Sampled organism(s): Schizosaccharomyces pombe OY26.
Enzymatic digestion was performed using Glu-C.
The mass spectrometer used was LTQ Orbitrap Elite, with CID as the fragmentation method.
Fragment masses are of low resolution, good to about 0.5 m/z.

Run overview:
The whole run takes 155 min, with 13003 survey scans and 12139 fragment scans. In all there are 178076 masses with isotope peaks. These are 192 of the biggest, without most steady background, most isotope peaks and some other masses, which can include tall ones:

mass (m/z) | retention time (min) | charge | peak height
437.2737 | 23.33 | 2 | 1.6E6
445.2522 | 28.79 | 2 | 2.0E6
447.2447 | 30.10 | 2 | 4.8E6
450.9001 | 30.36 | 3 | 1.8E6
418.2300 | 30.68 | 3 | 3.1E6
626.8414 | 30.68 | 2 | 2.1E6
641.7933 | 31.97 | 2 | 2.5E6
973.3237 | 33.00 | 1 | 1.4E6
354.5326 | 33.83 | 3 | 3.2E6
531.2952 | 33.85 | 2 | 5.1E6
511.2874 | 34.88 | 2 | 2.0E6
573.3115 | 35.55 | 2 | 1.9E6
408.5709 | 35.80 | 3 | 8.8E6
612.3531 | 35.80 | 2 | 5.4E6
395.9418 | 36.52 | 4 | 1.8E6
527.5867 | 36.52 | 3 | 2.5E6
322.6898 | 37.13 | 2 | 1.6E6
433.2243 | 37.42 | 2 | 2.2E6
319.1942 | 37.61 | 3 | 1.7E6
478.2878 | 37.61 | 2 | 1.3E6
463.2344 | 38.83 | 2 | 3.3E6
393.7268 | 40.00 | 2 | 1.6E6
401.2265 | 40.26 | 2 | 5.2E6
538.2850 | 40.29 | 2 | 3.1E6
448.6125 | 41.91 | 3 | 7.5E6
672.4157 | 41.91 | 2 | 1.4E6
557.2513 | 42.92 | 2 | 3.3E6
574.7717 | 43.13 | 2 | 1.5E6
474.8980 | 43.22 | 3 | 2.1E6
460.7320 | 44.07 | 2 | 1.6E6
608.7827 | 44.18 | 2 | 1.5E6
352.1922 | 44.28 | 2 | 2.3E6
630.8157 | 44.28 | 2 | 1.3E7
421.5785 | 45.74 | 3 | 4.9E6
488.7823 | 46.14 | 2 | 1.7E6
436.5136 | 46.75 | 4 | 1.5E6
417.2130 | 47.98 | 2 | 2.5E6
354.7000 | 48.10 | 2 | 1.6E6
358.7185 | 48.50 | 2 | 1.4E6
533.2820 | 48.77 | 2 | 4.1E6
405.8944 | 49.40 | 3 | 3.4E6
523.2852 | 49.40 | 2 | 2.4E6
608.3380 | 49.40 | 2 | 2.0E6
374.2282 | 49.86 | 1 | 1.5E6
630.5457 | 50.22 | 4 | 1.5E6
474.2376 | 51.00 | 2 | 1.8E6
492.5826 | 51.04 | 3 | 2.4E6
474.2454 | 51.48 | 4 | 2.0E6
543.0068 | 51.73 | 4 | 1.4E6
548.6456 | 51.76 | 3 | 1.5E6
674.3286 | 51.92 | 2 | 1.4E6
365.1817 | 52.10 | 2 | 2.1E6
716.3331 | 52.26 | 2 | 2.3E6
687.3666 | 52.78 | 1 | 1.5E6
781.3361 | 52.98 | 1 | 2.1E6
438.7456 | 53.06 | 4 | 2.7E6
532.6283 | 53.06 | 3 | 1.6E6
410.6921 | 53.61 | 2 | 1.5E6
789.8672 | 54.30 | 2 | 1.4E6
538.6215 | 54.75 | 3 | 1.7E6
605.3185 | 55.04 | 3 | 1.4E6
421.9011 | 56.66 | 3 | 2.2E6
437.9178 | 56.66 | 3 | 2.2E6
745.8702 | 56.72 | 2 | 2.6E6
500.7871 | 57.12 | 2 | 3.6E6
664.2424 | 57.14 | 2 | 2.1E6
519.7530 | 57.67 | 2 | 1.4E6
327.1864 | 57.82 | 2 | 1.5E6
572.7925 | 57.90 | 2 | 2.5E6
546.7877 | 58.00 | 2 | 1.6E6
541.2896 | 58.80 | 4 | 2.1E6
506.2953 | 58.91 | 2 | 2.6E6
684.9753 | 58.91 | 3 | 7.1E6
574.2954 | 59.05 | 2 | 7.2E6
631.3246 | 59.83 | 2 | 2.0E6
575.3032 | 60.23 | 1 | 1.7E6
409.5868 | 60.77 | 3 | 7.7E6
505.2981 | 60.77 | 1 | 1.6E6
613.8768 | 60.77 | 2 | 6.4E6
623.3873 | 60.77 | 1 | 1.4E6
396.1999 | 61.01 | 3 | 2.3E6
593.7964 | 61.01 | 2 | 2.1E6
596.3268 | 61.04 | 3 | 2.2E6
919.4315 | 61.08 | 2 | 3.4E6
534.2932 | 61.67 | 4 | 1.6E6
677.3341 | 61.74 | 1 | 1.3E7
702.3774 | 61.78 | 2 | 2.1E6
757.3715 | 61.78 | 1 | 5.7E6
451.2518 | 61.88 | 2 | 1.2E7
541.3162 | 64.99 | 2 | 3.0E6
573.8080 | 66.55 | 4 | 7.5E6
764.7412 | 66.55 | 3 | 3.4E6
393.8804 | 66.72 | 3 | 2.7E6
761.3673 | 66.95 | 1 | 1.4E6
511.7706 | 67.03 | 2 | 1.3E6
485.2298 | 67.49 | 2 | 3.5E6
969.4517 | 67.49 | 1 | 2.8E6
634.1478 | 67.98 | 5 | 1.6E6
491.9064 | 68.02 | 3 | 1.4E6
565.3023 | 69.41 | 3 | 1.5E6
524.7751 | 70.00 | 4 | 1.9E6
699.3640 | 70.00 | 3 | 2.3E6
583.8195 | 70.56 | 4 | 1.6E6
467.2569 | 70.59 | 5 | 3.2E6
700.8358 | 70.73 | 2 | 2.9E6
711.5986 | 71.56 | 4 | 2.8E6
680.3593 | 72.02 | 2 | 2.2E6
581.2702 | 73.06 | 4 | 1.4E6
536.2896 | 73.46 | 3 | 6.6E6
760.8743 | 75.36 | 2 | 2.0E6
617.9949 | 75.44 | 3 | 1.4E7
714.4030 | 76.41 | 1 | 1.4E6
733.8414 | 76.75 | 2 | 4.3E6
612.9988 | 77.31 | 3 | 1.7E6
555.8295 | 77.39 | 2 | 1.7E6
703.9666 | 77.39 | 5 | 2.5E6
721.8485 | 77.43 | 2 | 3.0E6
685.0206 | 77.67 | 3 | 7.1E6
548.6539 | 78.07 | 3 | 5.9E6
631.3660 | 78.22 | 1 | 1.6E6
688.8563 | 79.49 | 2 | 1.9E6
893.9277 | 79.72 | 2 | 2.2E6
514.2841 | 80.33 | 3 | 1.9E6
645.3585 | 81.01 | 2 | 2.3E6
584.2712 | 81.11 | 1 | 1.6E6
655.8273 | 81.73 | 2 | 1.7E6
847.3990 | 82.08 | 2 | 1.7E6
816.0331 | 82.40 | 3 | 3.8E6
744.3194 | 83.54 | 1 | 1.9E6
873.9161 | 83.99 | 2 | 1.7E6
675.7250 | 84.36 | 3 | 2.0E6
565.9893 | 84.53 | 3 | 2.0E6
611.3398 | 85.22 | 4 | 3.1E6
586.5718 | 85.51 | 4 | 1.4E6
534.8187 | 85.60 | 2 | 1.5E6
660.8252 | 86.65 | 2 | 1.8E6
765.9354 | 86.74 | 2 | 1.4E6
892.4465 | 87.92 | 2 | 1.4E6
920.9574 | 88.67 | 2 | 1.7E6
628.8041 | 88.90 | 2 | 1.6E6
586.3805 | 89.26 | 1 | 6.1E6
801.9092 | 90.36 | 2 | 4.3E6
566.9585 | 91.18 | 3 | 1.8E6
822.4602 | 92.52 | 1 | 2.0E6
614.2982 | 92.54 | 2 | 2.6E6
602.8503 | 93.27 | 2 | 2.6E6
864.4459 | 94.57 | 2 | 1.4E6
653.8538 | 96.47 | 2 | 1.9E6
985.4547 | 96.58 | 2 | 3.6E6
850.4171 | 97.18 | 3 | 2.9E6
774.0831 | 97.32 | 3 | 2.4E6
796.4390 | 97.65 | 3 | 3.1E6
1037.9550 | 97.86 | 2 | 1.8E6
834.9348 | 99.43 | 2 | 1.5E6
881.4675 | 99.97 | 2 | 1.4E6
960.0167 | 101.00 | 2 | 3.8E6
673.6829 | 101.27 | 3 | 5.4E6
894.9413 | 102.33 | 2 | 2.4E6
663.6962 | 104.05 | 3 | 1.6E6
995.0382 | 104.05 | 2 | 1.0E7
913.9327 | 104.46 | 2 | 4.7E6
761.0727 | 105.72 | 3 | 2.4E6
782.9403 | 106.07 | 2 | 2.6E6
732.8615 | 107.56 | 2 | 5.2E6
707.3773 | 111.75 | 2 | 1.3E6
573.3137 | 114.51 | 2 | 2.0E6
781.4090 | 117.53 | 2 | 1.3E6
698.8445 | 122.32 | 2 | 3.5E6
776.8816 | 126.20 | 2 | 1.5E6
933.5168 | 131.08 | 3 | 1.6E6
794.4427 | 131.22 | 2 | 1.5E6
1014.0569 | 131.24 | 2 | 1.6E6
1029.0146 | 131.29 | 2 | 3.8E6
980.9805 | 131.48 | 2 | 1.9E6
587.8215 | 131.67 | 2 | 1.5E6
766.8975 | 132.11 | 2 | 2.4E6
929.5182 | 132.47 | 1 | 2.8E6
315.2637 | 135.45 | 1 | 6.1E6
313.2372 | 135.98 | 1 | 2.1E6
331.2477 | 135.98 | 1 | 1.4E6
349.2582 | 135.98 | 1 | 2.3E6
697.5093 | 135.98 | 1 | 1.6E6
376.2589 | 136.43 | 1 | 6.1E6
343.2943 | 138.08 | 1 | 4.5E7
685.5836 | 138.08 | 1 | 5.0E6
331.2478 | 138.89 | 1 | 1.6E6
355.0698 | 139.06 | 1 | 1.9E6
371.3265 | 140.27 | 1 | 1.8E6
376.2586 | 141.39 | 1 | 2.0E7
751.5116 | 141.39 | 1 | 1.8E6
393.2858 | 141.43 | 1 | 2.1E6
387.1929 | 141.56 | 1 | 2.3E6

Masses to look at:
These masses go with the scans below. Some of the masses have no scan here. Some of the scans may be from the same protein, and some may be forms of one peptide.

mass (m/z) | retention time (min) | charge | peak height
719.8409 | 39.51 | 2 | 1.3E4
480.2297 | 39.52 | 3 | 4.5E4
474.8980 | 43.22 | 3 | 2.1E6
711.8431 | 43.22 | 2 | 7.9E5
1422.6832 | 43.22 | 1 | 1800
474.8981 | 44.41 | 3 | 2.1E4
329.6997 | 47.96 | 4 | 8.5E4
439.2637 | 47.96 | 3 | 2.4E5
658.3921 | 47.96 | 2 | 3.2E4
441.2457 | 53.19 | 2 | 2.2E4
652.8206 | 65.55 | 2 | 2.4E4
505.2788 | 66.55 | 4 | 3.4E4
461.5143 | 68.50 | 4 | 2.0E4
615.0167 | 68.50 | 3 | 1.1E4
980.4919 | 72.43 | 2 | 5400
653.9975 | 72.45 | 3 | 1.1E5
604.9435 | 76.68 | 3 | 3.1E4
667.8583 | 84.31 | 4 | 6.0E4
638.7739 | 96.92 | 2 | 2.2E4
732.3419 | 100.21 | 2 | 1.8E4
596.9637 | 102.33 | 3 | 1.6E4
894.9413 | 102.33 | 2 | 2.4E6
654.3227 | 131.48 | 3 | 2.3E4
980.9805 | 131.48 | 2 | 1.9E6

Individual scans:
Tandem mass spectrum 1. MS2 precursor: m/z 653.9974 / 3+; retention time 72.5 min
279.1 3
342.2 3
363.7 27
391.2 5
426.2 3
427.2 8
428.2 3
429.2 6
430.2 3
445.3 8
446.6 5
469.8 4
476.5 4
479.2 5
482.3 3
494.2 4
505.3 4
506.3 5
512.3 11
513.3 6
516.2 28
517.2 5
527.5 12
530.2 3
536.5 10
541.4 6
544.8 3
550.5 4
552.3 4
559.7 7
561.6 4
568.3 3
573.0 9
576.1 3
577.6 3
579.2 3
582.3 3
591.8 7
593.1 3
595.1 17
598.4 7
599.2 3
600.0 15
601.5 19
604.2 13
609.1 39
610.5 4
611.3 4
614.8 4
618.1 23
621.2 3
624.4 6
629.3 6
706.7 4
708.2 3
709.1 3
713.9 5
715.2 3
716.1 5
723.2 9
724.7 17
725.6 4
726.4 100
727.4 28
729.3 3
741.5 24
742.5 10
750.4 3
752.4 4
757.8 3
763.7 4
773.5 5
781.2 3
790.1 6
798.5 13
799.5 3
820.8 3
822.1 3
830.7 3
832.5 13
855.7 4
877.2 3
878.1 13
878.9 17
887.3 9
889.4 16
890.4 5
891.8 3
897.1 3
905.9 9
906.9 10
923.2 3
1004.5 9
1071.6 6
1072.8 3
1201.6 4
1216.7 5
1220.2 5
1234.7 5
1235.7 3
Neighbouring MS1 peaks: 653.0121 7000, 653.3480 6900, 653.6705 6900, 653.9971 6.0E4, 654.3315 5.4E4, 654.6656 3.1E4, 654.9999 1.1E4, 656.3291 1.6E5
ID: IRTGLTVGGTDYPISSGHE [99%]
Protein: Pyruvate kinase (pyk1, Q10208)
Explained peaks:
ion	m/z
y3	342.2
y4	429.2
y5	516.2
y6	629.3
y7	726.4
y7²⁺	363.7
y8	889.4
y9	1004.5
b5	541.4
b7	741.5
b8	798.5
b11	1071.6
b11²⁺	536.5
b12	1234.7
b12²⁺	618.1
b14²⁺	723.2
b18²⁺	906.9
y11-H2O²⁺	573.0
y12-H2O²⁺	601.5
b6-H2O	624.4
b11-H2O²⁺	527.5
b12-H2O	1216.7
b12-H2O²⁺	609.1
y5 M+1	517.2
y7 M+1	727.4
b7 M+1	742.5
b8 M+1	799.5
y8 M+1	890.4
b12 M+1	1235.7

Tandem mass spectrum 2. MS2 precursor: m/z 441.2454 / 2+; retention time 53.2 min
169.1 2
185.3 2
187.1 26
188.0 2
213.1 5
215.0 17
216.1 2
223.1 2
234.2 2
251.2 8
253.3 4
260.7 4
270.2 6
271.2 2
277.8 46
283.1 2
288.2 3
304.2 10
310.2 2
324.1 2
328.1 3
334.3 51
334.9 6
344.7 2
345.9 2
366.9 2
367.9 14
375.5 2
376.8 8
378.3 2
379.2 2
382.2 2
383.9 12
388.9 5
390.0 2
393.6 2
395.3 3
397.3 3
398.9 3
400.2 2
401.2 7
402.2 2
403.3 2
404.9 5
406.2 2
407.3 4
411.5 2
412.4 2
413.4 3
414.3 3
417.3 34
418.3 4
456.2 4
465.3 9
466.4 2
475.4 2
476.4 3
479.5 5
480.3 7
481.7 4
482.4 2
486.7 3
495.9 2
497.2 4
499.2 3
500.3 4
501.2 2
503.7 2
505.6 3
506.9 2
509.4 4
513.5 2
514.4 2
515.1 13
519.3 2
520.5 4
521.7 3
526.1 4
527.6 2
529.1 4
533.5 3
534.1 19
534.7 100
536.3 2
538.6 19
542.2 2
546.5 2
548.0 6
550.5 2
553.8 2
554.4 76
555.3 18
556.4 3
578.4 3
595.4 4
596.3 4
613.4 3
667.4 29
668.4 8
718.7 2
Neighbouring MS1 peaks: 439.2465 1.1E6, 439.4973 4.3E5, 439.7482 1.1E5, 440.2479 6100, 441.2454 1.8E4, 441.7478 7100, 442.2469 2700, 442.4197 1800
ID: DVIHIRE [99%]
Protein: Pyruvate kinase (pyk1, Q10208)
Explained peaks:
ion	m/z
y2	304.2
y3	417.3
y4	554.4
y4²⁺	277.8
y5	667.4
y5²⁺	334.3
y6²⁺	383.9
b2	215.0
b4	465.3
b5	578.4
b6²⁺	367.9
y3-NH3	400.2
b3-H2O	310.2
a2	187.1
y3 M+1	418.3
b4 M+1	466.4
y4 M+1	555.3
y5 M+1	668.4

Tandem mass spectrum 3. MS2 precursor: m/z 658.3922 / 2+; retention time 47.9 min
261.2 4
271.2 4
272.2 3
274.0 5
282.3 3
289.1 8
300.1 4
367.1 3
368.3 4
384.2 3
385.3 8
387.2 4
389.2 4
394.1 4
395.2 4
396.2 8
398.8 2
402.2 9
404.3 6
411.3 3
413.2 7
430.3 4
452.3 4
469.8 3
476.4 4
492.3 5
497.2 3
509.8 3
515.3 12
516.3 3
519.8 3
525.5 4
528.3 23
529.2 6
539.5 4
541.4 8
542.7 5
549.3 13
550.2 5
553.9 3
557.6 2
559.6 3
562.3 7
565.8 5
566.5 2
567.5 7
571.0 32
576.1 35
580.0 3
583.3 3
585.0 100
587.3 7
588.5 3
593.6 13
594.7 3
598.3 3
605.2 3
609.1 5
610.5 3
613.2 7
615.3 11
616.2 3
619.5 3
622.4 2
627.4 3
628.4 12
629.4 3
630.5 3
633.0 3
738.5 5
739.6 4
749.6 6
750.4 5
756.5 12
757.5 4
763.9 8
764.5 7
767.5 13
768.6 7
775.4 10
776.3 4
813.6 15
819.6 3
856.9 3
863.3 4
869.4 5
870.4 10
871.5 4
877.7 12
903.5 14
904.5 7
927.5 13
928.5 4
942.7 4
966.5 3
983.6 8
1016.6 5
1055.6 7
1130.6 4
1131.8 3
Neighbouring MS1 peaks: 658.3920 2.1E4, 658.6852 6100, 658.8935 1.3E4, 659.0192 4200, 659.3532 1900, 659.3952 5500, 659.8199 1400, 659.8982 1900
ID: GKNIKIIC(+57.02)KIE [99%]
Protein: Pyruvate kinase (pyk1, Q10208)
Explained peaks:
ion	m/z
y2	261.2
y3	389.2
y4	549.3
y6	775.4
y7	903.5
y8	1016.6
b3	300.1
b4	413.2
b5	541.4
b7	767.5
b8	927.5
b9	1055.6
b9²⁺	528.3
b10²⁺	585.0
b4-H2O	395.2
b4-NH3	396.2
b7-H2O	749.6
b10-H2O²⁺	576.1
a4	385.3
y4 M+1	550.2
b7 M+1	768.6
y6 M+1	776.3
y7 M+1	904.5
b8 M+1	928.5

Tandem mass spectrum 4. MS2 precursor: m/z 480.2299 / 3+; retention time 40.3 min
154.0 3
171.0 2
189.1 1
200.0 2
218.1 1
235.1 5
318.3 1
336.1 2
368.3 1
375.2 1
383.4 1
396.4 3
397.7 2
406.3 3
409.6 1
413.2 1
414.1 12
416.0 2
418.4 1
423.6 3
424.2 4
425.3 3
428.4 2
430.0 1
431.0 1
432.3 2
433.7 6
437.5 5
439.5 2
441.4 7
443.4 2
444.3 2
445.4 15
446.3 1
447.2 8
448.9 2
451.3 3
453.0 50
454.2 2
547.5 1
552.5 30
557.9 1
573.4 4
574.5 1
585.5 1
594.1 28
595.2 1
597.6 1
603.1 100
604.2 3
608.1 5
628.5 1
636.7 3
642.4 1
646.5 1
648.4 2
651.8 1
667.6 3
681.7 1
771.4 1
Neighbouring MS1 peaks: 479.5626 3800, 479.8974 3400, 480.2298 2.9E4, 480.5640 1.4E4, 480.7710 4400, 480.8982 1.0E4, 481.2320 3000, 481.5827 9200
ID: SM(+15.99)TYNPRPTRAE [99%]
Protein: Pyruvate kinase (pyk1, Q10208)
Explained peaks:
ion	m/z
y5	573.4
y7²⁺	414.1
y9²⁺	552.5
y10²⁺	603.1
b2	235.1
b3	336.1
b7²⁺	433.7
y10-H2O²⁺	594.1
y11-H2O³⁺	445.4
y5 M+1	574.5

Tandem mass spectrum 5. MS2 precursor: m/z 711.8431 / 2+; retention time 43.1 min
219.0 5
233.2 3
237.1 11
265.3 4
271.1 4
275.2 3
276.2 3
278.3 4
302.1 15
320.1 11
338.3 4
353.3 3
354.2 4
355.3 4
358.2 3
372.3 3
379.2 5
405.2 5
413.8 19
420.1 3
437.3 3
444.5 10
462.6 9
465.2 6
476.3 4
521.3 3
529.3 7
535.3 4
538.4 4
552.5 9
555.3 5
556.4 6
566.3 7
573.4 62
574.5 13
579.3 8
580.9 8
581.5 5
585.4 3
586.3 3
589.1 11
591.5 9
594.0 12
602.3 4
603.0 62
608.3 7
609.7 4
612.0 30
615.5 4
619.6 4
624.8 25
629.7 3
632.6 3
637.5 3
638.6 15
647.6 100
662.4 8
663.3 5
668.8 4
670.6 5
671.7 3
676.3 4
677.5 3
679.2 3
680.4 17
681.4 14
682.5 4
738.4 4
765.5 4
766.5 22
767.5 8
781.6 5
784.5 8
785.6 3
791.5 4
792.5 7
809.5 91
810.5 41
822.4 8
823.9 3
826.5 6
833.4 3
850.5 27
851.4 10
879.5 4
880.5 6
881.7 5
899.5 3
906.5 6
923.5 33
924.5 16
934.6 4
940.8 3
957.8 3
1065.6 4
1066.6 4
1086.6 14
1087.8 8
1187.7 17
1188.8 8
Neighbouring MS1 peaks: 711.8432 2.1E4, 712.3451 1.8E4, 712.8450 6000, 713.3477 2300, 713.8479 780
Compared with scan 4, the neutral mass is about 16.00 Da lighter. Shared peaks include scan 4's y5, y7²⁺ and y9²⁺. Shifted by that mass: that scan's b3 to 320.1.
ID: SMTYNPRPTRAE [99%]
Protein: Pyruvate kinase (pyk1, Q10208)
Explained peaks:
ion	m/z
y4	476.3
y5	573.4
y7	826.5
y7²⁺	413.8
y9²⁺	552.5
b3	320.1
b7	850.5
b11²⁺	638.6
y3-NH3	358.2
y7-NH3	809.5
y8-NH3	923.5
y9-NH3	1086.6
b3-H2O	302.1
b4-H2O	465.2
b5-H2O	579.3
b6-H2O	676.3
b7-NH3	833.4
a7	822.4
y10-H2O²⁺ or b10-H2O²⁺	594.0
y10²⁺ or b10²⁺	603.0
b10-NH3 or y10-NH3	1187.7
y5 M+1	574.5
y7-NH3 M+1	810.5
b7 M+1	851.4
y8-NH3 M+1	924.5
y9-NH3 M+1	1087.8

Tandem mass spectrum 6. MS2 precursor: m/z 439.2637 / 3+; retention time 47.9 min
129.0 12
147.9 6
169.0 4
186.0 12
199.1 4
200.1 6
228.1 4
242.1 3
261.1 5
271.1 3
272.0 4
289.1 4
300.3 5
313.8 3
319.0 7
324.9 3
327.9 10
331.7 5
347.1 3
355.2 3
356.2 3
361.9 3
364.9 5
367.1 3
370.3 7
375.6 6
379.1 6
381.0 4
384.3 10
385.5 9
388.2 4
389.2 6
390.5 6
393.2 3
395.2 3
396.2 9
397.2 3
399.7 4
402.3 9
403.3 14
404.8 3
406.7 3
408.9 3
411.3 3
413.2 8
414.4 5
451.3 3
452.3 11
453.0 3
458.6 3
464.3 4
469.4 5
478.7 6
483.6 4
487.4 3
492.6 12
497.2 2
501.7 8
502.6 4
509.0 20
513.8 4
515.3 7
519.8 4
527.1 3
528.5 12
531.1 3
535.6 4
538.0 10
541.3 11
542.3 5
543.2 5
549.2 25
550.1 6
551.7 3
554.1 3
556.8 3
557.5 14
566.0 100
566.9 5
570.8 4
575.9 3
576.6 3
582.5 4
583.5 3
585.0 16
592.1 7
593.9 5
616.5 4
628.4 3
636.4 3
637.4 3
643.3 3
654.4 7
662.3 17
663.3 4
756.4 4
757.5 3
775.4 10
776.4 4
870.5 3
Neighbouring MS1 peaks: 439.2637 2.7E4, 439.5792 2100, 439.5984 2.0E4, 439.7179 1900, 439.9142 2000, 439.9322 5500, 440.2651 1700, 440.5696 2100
Same neutral mass as scan 3, in a different charge state and at about the same time. The peaks in common include scan 3's b4, b5, b9²⁺, b10²⁺, y2, y3, y4 and y6.
ID: GKNIKIIC(+57.02)KIE [99%]
Protein: Pyruvate kinase (pyk1, Q10208)
Explained peaks:
ion	m/z
y1	147.9
y2	261.1
y3	389.2
y4	549.2
y5	662.3
y6	775.4
y7²⁺	452.3
y8²⁺	509.0
y9²⁺	566.0
b2	186.0
b4	413.2
b5	541.3
b6	654.4
b6²⁺	327.9
b7²⁺	384.3
b9²⁺	528.5
b10²⁺	585.0
b4-H2O	395.2
b4-NH3	396.2
b4-NH3 M+1	397.2
b5 M+1	542.3
y4 M+1	550.1
y5 M+1	663.3
y6 M+1	776.4

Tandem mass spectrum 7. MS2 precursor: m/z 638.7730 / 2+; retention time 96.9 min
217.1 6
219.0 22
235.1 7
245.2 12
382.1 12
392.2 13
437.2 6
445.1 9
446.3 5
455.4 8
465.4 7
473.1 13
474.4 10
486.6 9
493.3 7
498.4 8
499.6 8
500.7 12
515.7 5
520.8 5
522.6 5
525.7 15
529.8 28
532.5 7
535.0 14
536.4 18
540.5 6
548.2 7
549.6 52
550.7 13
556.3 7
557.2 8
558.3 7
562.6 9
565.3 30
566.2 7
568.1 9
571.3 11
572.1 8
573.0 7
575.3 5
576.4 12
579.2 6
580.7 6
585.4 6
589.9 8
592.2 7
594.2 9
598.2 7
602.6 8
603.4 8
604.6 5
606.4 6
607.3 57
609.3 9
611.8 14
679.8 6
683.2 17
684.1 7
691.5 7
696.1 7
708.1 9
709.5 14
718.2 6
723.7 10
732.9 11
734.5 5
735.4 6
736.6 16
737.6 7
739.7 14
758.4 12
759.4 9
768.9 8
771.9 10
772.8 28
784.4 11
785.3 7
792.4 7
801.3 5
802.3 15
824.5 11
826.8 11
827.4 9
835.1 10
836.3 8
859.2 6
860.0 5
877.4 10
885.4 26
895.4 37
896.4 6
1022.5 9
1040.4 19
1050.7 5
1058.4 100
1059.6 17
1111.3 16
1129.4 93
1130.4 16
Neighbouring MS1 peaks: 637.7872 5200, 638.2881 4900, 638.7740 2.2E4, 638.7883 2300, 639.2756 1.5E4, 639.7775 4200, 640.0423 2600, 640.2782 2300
ID: MIFTTDDAYAE [99%]
Protein: Pyruvate kinase (pyk1, Q10208)
Explained peaks:
ion	m/z
y2	219.0
y3	382.1
y5	568.1
y6	683.2
y7	784.4
y8	885.4
b2	245.2
b3	392.2
b4	493.3
b5	594.2
b7	824.5
b8	895.4
b9	1058.4
b10	1129.4
b8-H2O	877.4
b9-H2O	1040.4
a2	217.1
y6 M+1	684.1
y7 M+1	785.3
b8 M+1	896.4
b10 M+1	1130.4

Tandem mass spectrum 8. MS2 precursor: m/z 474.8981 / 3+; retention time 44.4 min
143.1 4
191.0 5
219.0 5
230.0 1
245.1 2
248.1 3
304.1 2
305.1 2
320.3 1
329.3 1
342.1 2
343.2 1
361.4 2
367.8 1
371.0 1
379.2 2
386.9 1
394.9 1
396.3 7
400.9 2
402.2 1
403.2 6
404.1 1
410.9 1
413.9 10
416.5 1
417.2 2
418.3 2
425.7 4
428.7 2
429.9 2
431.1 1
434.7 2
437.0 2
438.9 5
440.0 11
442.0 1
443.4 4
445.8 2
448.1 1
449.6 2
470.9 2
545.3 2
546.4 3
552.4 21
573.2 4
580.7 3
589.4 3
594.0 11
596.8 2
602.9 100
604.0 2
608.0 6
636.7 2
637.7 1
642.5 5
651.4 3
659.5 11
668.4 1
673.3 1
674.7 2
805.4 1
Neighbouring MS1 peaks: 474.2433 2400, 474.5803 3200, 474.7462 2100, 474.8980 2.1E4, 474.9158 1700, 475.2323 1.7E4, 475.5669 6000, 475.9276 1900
Same neutral mass as scan 5, in a different charge state. The peaks in common include scan 5's y5, y7²⁺ and y9²⁺.
ID: SMTYNPRPTRAE [99%]
Protein: Pyruvate kinase (pyk1, Q10208)
Explained peaks:
ion	m/z
y5	573.2
y7²⁺	413.9
y9²⁺	552.4
b7²⁺	425.7
y11-H2O²⁺	659.5
y11-H2O³⁺	440.0
a2	191.0
b10-H2O²⁺ or y10-H2O²⁺	594.0
y10²⁺ or b10²⁺	602.9

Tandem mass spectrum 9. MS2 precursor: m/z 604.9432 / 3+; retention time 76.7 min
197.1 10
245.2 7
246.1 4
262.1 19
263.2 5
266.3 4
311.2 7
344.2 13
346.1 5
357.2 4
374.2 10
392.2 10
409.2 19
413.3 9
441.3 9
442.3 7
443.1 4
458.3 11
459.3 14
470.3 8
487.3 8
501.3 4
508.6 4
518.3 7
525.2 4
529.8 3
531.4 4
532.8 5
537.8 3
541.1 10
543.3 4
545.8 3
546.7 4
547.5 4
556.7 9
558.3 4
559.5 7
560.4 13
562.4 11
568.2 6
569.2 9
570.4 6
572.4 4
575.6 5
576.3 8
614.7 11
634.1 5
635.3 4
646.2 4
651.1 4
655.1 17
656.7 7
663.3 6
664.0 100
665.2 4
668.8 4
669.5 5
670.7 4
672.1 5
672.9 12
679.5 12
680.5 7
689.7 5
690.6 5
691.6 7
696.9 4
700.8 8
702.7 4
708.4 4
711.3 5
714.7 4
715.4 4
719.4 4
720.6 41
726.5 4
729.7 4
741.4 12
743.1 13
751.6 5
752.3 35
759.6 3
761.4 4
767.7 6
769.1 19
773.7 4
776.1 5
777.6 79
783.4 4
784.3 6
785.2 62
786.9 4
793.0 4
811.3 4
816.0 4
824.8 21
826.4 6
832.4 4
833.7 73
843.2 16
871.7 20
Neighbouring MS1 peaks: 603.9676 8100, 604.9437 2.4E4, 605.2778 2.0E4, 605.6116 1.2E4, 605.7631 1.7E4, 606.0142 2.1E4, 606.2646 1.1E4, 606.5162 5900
ID: AGMNIVRMNFSHGSYE [99%]
Protein: Pyruvate kinase (pyk1, Q10208)
Explained peaks:
ion	m/z
y2	311.2
y7	826.4
y10²⁺	614.7
y11²⁺	664.0
y12²⁺	720.6
y13²⁺	777.6
y14²⁺	843.2
y14³⁺	562.4
y15²⁺	871.7
b4	374.2
b5	487.3
b14²⁺	752.3
b15²⁺	833.7
b6-NH3	569.2
b14-H2O²⁺	743.1

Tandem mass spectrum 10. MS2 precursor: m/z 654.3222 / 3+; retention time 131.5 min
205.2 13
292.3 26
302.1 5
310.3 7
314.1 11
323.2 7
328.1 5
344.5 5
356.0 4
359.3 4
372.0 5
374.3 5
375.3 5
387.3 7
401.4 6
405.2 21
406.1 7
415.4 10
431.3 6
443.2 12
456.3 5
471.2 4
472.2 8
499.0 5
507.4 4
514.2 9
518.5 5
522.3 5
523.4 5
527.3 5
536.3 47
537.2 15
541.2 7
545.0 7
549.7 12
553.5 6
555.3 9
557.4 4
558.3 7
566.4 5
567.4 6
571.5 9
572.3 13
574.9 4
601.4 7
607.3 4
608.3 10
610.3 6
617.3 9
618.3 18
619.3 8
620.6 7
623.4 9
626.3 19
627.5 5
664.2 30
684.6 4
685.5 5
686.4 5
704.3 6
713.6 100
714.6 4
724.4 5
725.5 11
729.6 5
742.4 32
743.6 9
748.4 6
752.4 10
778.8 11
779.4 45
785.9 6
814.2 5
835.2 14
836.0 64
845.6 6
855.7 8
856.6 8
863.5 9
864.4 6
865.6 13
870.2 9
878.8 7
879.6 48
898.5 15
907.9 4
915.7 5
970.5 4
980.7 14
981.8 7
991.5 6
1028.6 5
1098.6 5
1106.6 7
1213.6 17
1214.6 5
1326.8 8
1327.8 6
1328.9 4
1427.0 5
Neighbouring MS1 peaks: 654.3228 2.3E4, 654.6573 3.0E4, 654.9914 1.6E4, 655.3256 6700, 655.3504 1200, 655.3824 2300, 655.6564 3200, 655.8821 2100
ID: VSDVGNAVLDGADLVMLSGE [99%]
Protein: Pyruvate kinase (pyk1, Q10208)
Explained peaks:
ion	m/z
y2	205.2
y3	292.3
y4	405.2
y5	536.3
y7	748.4
y8	863.5
y10	991.5
y11	1106.6
b4	401.4
b6	572.3
b8	742.4
b10	970.5
b11²⁺	514.2
b12	1098.6
b12²⁺	549.7
b13	1213.6
b13²⁺	607.3
b14	1326.8
b14²⁺	664.2
b15²⁺	713.6
b16²⁺	778.8
y4-H2O	387.3
y6-H2O	617.3
y6-NH3	618.3
b6-NH3	555.3
b7-NH3	626.3
b8-H2O	724.4
b8-NH3	725.5
b18-H2O²⁺	870.2
b19-H2O²⁺	898.5
y4 M+1	406.1
y5 M+1	537.2
y6-NH3 M+1	619.3
b7-NH3 M+1	627.5
b8 M+1	743.6
y8 M+1	864.4
b13 M+1	1214.6
b14 M+1	1327.8

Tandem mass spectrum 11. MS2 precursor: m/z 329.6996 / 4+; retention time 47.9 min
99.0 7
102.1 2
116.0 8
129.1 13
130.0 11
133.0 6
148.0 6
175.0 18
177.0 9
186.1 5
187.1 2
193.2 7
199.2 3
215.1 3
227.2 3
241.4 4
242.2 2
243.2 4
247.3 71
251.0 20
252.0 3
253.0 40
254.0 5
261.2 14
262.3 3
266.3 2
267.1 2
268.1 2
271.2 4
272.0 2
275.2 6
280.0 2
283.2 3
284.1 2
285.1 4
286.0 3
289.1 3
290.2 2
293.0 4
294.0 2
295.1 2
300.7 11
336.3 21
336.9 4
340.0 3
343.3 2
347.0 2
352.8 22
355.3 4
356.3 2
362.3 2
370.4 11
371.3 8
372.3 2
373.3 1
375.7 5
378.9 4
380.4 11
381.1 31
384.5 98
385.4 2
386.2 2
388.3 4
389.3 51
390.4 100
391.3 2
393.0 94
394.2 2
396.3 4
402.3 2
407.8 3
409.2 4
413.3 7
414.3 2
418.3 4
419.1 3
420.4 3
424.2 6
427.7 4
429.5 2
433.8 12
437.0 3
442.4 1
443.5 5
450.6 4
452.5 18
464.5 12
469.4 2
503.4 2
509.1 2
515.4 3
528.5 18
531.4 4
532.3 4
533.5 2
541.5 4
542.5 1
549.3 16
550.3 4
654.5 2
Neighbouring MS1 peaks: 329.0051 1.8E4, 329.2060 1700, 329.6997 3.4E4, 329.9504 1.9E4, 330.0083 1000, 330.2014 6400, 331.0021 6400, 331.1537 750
The same neutral mass as scan 6, in a different charge state and at about the same time. Recurring here: that scan's b5, b7²⁺, b9²⁺, y1, y2, y3, y4 and y7²⁺.
ID: GKNIKIIC(+57.02)KIE [99%]
Protein: Pyruvate kinase (pyk1, Q10208)
Explained peaks:
ion	m/z
y1	148.0
y2	261.2
y3	389.3
y4	549.3
y7²⁺	452.5
b2	186.1
b4	413.3
b5	541.5
b7²⁺	384.5
b8²⁺	464.5
b9²⁺	528.5
b9³⁺	352.8
b10³⁺	390.4
b4 M+1	414.3
b5 M+1	542.5
y4 M+1	550.3

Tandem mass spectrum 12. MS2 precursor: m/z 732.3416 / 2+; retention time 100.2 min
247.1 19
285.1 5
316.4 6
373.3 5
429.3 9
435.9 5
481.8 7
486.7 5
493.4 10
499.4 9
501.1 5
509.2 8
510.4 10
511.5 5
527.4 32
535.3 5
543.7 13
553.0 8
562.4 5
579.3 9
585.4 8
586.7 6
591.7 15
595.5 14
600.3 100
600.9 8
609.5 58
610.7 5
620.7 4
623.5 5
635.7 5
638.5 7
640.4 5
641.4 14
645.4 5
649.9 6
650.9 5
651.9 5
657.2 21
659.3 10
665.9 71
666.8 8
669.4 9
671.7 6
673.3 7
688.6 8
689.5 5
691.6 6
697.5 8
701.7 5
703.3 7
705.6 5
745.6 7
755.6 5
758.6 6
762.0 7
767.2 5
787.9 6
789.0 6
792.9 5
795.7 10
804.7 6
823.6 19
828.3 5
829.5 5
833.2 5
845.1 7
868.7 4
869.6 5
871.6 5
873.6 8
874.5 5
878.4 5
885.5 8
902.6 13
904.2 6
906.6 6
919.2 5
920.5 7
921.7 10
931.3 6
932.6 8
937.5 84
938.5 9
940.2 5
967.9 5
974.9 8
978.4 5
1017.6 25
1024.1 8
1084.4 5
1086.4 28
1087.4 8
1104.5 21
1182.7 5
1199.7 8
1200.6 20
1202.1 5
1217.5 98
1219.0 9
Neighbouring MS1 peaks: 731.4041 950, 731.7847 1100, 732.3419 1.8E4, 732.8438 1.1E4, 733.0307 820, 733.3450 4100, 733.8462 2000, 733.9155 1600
ID: NQQGVNNFDSILD [99%]
Protein: Pyruvate kinase (pyk1, Q10208)
Explained peaks:
ion	m/z
y2	247.1
y5	562.4
y7	823.6
y8	937.5
b5	527.4
b6	641.4
b8	902.6
b9	1017.6
b10	1104.5
b11	1217.5
y4-H2O	429.3
y8-NH3	920.5
b5-H2O	509.2
b5-NH3	510.4
b6-H2O	623.5
b8-NH3	885.5
b10-H2O	1086.4
b11-H2O	1199.7
b11-NH3	1200.6
a5	499.4
b5-NH3 M+1	511.5
y8 M+1	938.5

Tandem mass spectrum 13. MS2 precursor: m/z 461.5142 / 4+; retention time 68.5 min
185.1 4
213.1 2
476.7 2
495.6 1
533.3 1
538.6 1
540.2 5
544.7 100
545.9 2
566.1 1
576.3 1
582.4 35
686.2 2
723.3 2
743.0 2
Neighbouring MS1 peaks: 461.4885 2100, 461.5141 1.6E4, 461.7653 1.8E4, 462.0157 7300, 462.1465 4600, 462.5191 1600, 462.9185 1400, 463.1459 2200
ID: VLGEEGKNIKIIC(+57.02)KIE [90%]
Protein: Pyruvate kinase (pyk1, Q10208)
Explained peaks:
ion	m/z
y14³⁺	544.7
b2	213.1
a2	185.1
y15³⁺ or b11-H2O²⁺	582.4

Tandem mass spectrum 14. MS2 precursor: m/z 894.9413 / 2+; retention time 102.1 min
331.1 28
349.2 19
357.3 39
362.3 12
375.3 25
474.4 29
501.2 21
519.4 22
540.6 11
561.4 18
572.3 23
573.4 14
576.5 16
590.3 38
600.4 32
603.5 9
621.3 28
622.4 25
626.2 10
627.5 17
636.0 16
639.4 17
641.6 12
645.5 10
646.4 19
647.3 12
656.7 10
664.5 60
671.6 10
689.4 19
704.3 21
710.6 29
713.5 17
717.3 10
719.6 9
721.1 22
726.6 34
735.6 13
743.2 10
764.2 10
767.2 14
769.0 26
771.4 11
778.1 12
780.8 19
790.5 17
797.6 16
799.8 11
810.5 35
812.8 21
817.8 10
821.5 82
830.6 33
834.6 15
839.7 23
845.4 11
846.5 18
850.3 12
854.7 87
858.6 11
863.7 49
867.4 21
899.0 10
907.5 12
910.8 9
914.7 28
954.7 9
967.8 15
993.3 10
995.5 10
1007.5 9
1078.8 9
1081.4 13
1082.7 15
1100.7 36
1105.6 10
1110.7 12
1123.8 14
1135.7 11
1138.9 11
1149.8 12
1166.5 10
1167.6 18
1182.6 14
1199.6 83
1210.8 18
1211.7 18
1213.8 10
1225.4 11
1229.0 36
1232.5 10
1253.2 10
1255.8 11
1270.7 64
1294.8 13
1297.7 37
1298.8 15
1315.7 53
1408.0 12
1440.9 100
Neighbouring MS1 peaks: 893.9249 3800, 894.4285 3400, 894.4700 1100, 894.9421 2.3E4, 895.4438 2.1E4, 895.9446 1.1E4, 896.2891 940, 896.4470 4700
ID: (+42.01)-SSSAVSPKQWVAGLNSE [99%]
Protein: Pyruvate kinase (pyk1, Q10208)
Explained peaks:
ion	m/z
y3	349.2
y5	519.4
y6	590.3
y7	689.4
y11	1229.0
y12	1315.7
y16²⁺	830.6
b4	375.3
b5	474.4
b6	561.4
b9	914.7
b10	1100.7
b11	1199.6
b11²⁺	600.4
b12	1270.7
b13²⁺	664.5
b14	1440.9
b4-H2O	357.3
b10-H2O	1082.7
b11-NH3	1182.6
b16²⁺ or y16-H2O²⁺	821.5

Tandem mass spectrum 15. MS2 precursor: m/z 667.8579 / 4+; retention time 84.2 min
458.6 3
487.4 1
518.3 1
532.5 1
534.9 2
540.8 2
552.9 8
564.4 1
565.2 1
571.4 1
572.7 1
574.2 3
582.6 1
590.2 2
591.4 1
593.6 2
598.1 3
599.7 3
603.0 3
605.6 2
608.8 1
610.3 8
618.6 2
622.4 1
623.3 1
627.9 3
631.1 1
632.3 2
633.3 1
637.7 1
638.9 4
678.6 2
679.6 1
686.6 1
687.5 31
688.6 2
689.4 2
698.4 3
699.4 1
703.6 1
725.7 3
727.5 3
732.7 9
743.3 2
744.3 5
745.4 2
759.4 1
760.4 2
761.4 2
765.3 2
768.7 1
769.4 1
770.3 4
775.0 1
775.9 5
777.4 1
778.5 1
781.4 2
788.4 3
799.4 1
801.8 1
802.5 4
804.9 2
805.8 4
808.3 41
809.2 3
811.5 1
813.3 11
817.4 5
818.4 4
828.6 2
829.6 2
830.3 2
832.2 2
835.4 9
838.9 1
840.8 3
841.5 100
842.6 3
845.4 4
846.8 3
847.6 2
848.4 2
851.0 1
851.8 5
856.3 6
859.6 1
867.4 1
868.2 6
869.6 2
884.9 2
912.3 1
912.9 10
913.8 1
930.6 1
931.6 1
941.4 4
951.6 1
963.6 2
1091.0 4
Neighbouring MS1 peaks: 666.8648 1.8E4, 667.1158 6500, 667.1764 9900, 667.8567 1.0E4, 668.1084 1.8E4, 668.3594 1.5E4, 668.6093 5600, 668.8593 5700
ID: LDIPAVNRRTSIIC(+57.02)TIGPKSN(+0.98)NVE [40%]; else LDIPAVNRRTSIIC(+57.02)TIGPKSNN(+0.98)VE [35%]; else something unlisted [25%]
Protein: Pyruvate kinase (pyk1, Q10208), if the peptide is right
Explained peaks for the first candidate:
ion	m/z
y7	788.4
y8	845.4
y11²⁺	610.3
y15²⁺	817.4
y18³⁺	687.5
b16²⁺	912.9
b23³⁺	841.5
b23-H2O³⁺ or b23-NH3³⁺	835.4

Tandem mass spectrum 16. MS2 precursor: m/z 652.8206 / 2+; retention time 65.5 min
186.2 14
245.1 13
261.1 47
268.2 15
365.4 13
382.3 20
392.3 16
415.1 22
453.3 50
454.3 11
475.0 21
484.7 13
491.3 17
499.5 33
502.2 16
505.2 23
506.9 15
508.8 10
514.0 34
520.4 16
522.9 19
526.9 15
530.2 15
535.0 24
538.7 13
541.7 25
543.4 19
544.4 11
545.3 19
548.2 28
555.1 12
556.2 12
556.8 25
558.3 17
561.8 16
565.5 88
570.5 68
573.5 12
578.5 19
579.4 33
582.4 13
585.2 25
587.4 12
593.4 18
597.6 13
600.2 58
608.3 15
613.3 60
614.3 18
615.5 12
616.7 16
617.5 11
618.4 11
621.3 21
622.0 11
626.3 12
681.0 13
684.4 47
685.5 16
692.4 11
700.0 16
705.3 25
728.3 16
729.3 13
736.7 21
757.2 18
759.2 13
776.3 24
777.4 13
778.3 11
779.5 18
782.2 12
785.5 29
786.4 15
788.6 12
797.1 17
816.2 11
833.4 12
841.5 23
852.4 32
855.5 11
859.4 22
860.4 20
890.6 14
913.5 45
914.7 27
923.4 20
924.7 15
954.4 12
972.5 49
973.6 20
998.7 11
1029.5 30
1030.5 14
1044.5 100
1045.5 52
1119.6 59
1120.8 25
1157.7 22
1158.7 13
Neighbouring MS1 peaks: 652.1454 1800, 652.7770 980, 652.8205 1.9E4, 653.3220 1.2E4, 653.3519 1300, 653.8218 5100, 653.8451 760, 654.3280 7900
ID: GKPVAC(+57.02)ATQMLE [99%]
Protein: Pyruvate kinase (pyk1, Q10208)
Explained peaks:
ion	m/z
y2	261.1
y3	392.3
y4	520.4
y5	621.3
y6	692.4
y7	852.4
y8	923.4
y10	1119.6
b2	186.2
b4	382.3
b5	453.3
b6	613.3
b7	684.4
b9	913.5
b10	1044.5
b11²⁺	579.4
y4-H2O	502.2
b5 M+1	454.3
b6 M+1	614.3
b7 M+1	685.5
b10 M+1	1045.5
y10 M+1	1120.8

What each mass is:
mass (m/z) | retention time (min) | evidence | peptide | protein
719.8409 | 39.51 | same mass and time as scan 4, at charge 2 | SM(+15.99)TYNPRPTRAE | pyk1
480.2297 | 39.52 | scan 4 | SM(+15.99)TYNPRPTRAE | pyk1
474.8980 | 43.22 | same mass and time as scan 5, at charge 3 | SMTYNPRPTRAE | pyk1
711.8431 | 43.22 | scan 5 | SMTYNPRPTRAE | pyk1
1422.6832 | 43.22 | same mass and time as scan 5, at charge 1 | SMTYNPRPTRAE | pyk1
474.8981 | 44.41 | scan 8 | SMTYNPRPTRAE | pyk1
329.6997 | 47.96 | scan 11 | GKNIKIIC(+57.02)KIE | pyk1
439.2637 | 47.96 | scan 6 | GKNIKIIC(+57.02)KIE | pyk1
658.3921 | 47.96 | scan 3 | GKNIKIIC(+57.02)KIE | pyk1
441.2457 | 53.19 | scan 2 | DVIHIRE | pyk1
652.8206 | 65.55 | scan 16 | GKPVAC(+57.02)ATQMLE | pyk1
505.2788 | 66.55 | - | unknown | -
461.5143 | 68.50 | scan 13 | VLGEEGKNIKIIC(+57.02)KIE | pyk1
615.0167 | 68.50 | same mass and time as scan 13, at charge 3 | VLGEEGKNIKIIC(+57.02)KIE | pyk1
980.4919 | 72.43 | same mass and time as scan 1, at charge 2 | IRTGLTVGGTDYPISSGHE | pyk1
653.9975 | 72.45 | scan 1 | IRTGLTVGGTDYPISSGHE | pyk1
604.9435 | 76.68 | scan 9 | AGMNIVRMNFSHGSYE | pyk1
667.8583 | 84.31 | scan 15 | LDIPAVNRRTSIIC(+57.02)TIGPKSN(+0.98)NVE (only a guess) | pyk1, if the peptide is right
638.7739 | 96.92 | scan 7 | MIFTTDDAYAE | pyk1
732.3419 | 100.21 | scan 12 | NQQGVNNFDSILD | pyk1
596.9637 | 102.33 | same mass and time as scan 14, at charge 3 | (+42.01)-SSSAVSPKQWVAGLNSE | pyk1
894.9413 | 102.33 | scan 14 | (+42.01)-SSSAVSPKQWVAGLNSE | pyk1
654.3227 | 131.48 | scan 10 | VSDVGNAVLDGADLVMLSGE | pyk1
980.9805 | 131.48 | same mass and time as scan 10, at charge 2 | VSDVGNAVLDGADLVMLSGE | pyk1

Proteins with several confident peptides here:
- Scans 1, 2, 3, 4, 5, 6, 7, 8, 9, 10, 11, 12, 13, 14 and 16: 11 peptides of Pyruvate kinase (pyk1, Q10208). These scans cover residues 2-18, 50-65, 97-126, 227-262 and 298-341 of its 509 residues. Scan 15 may belong here too.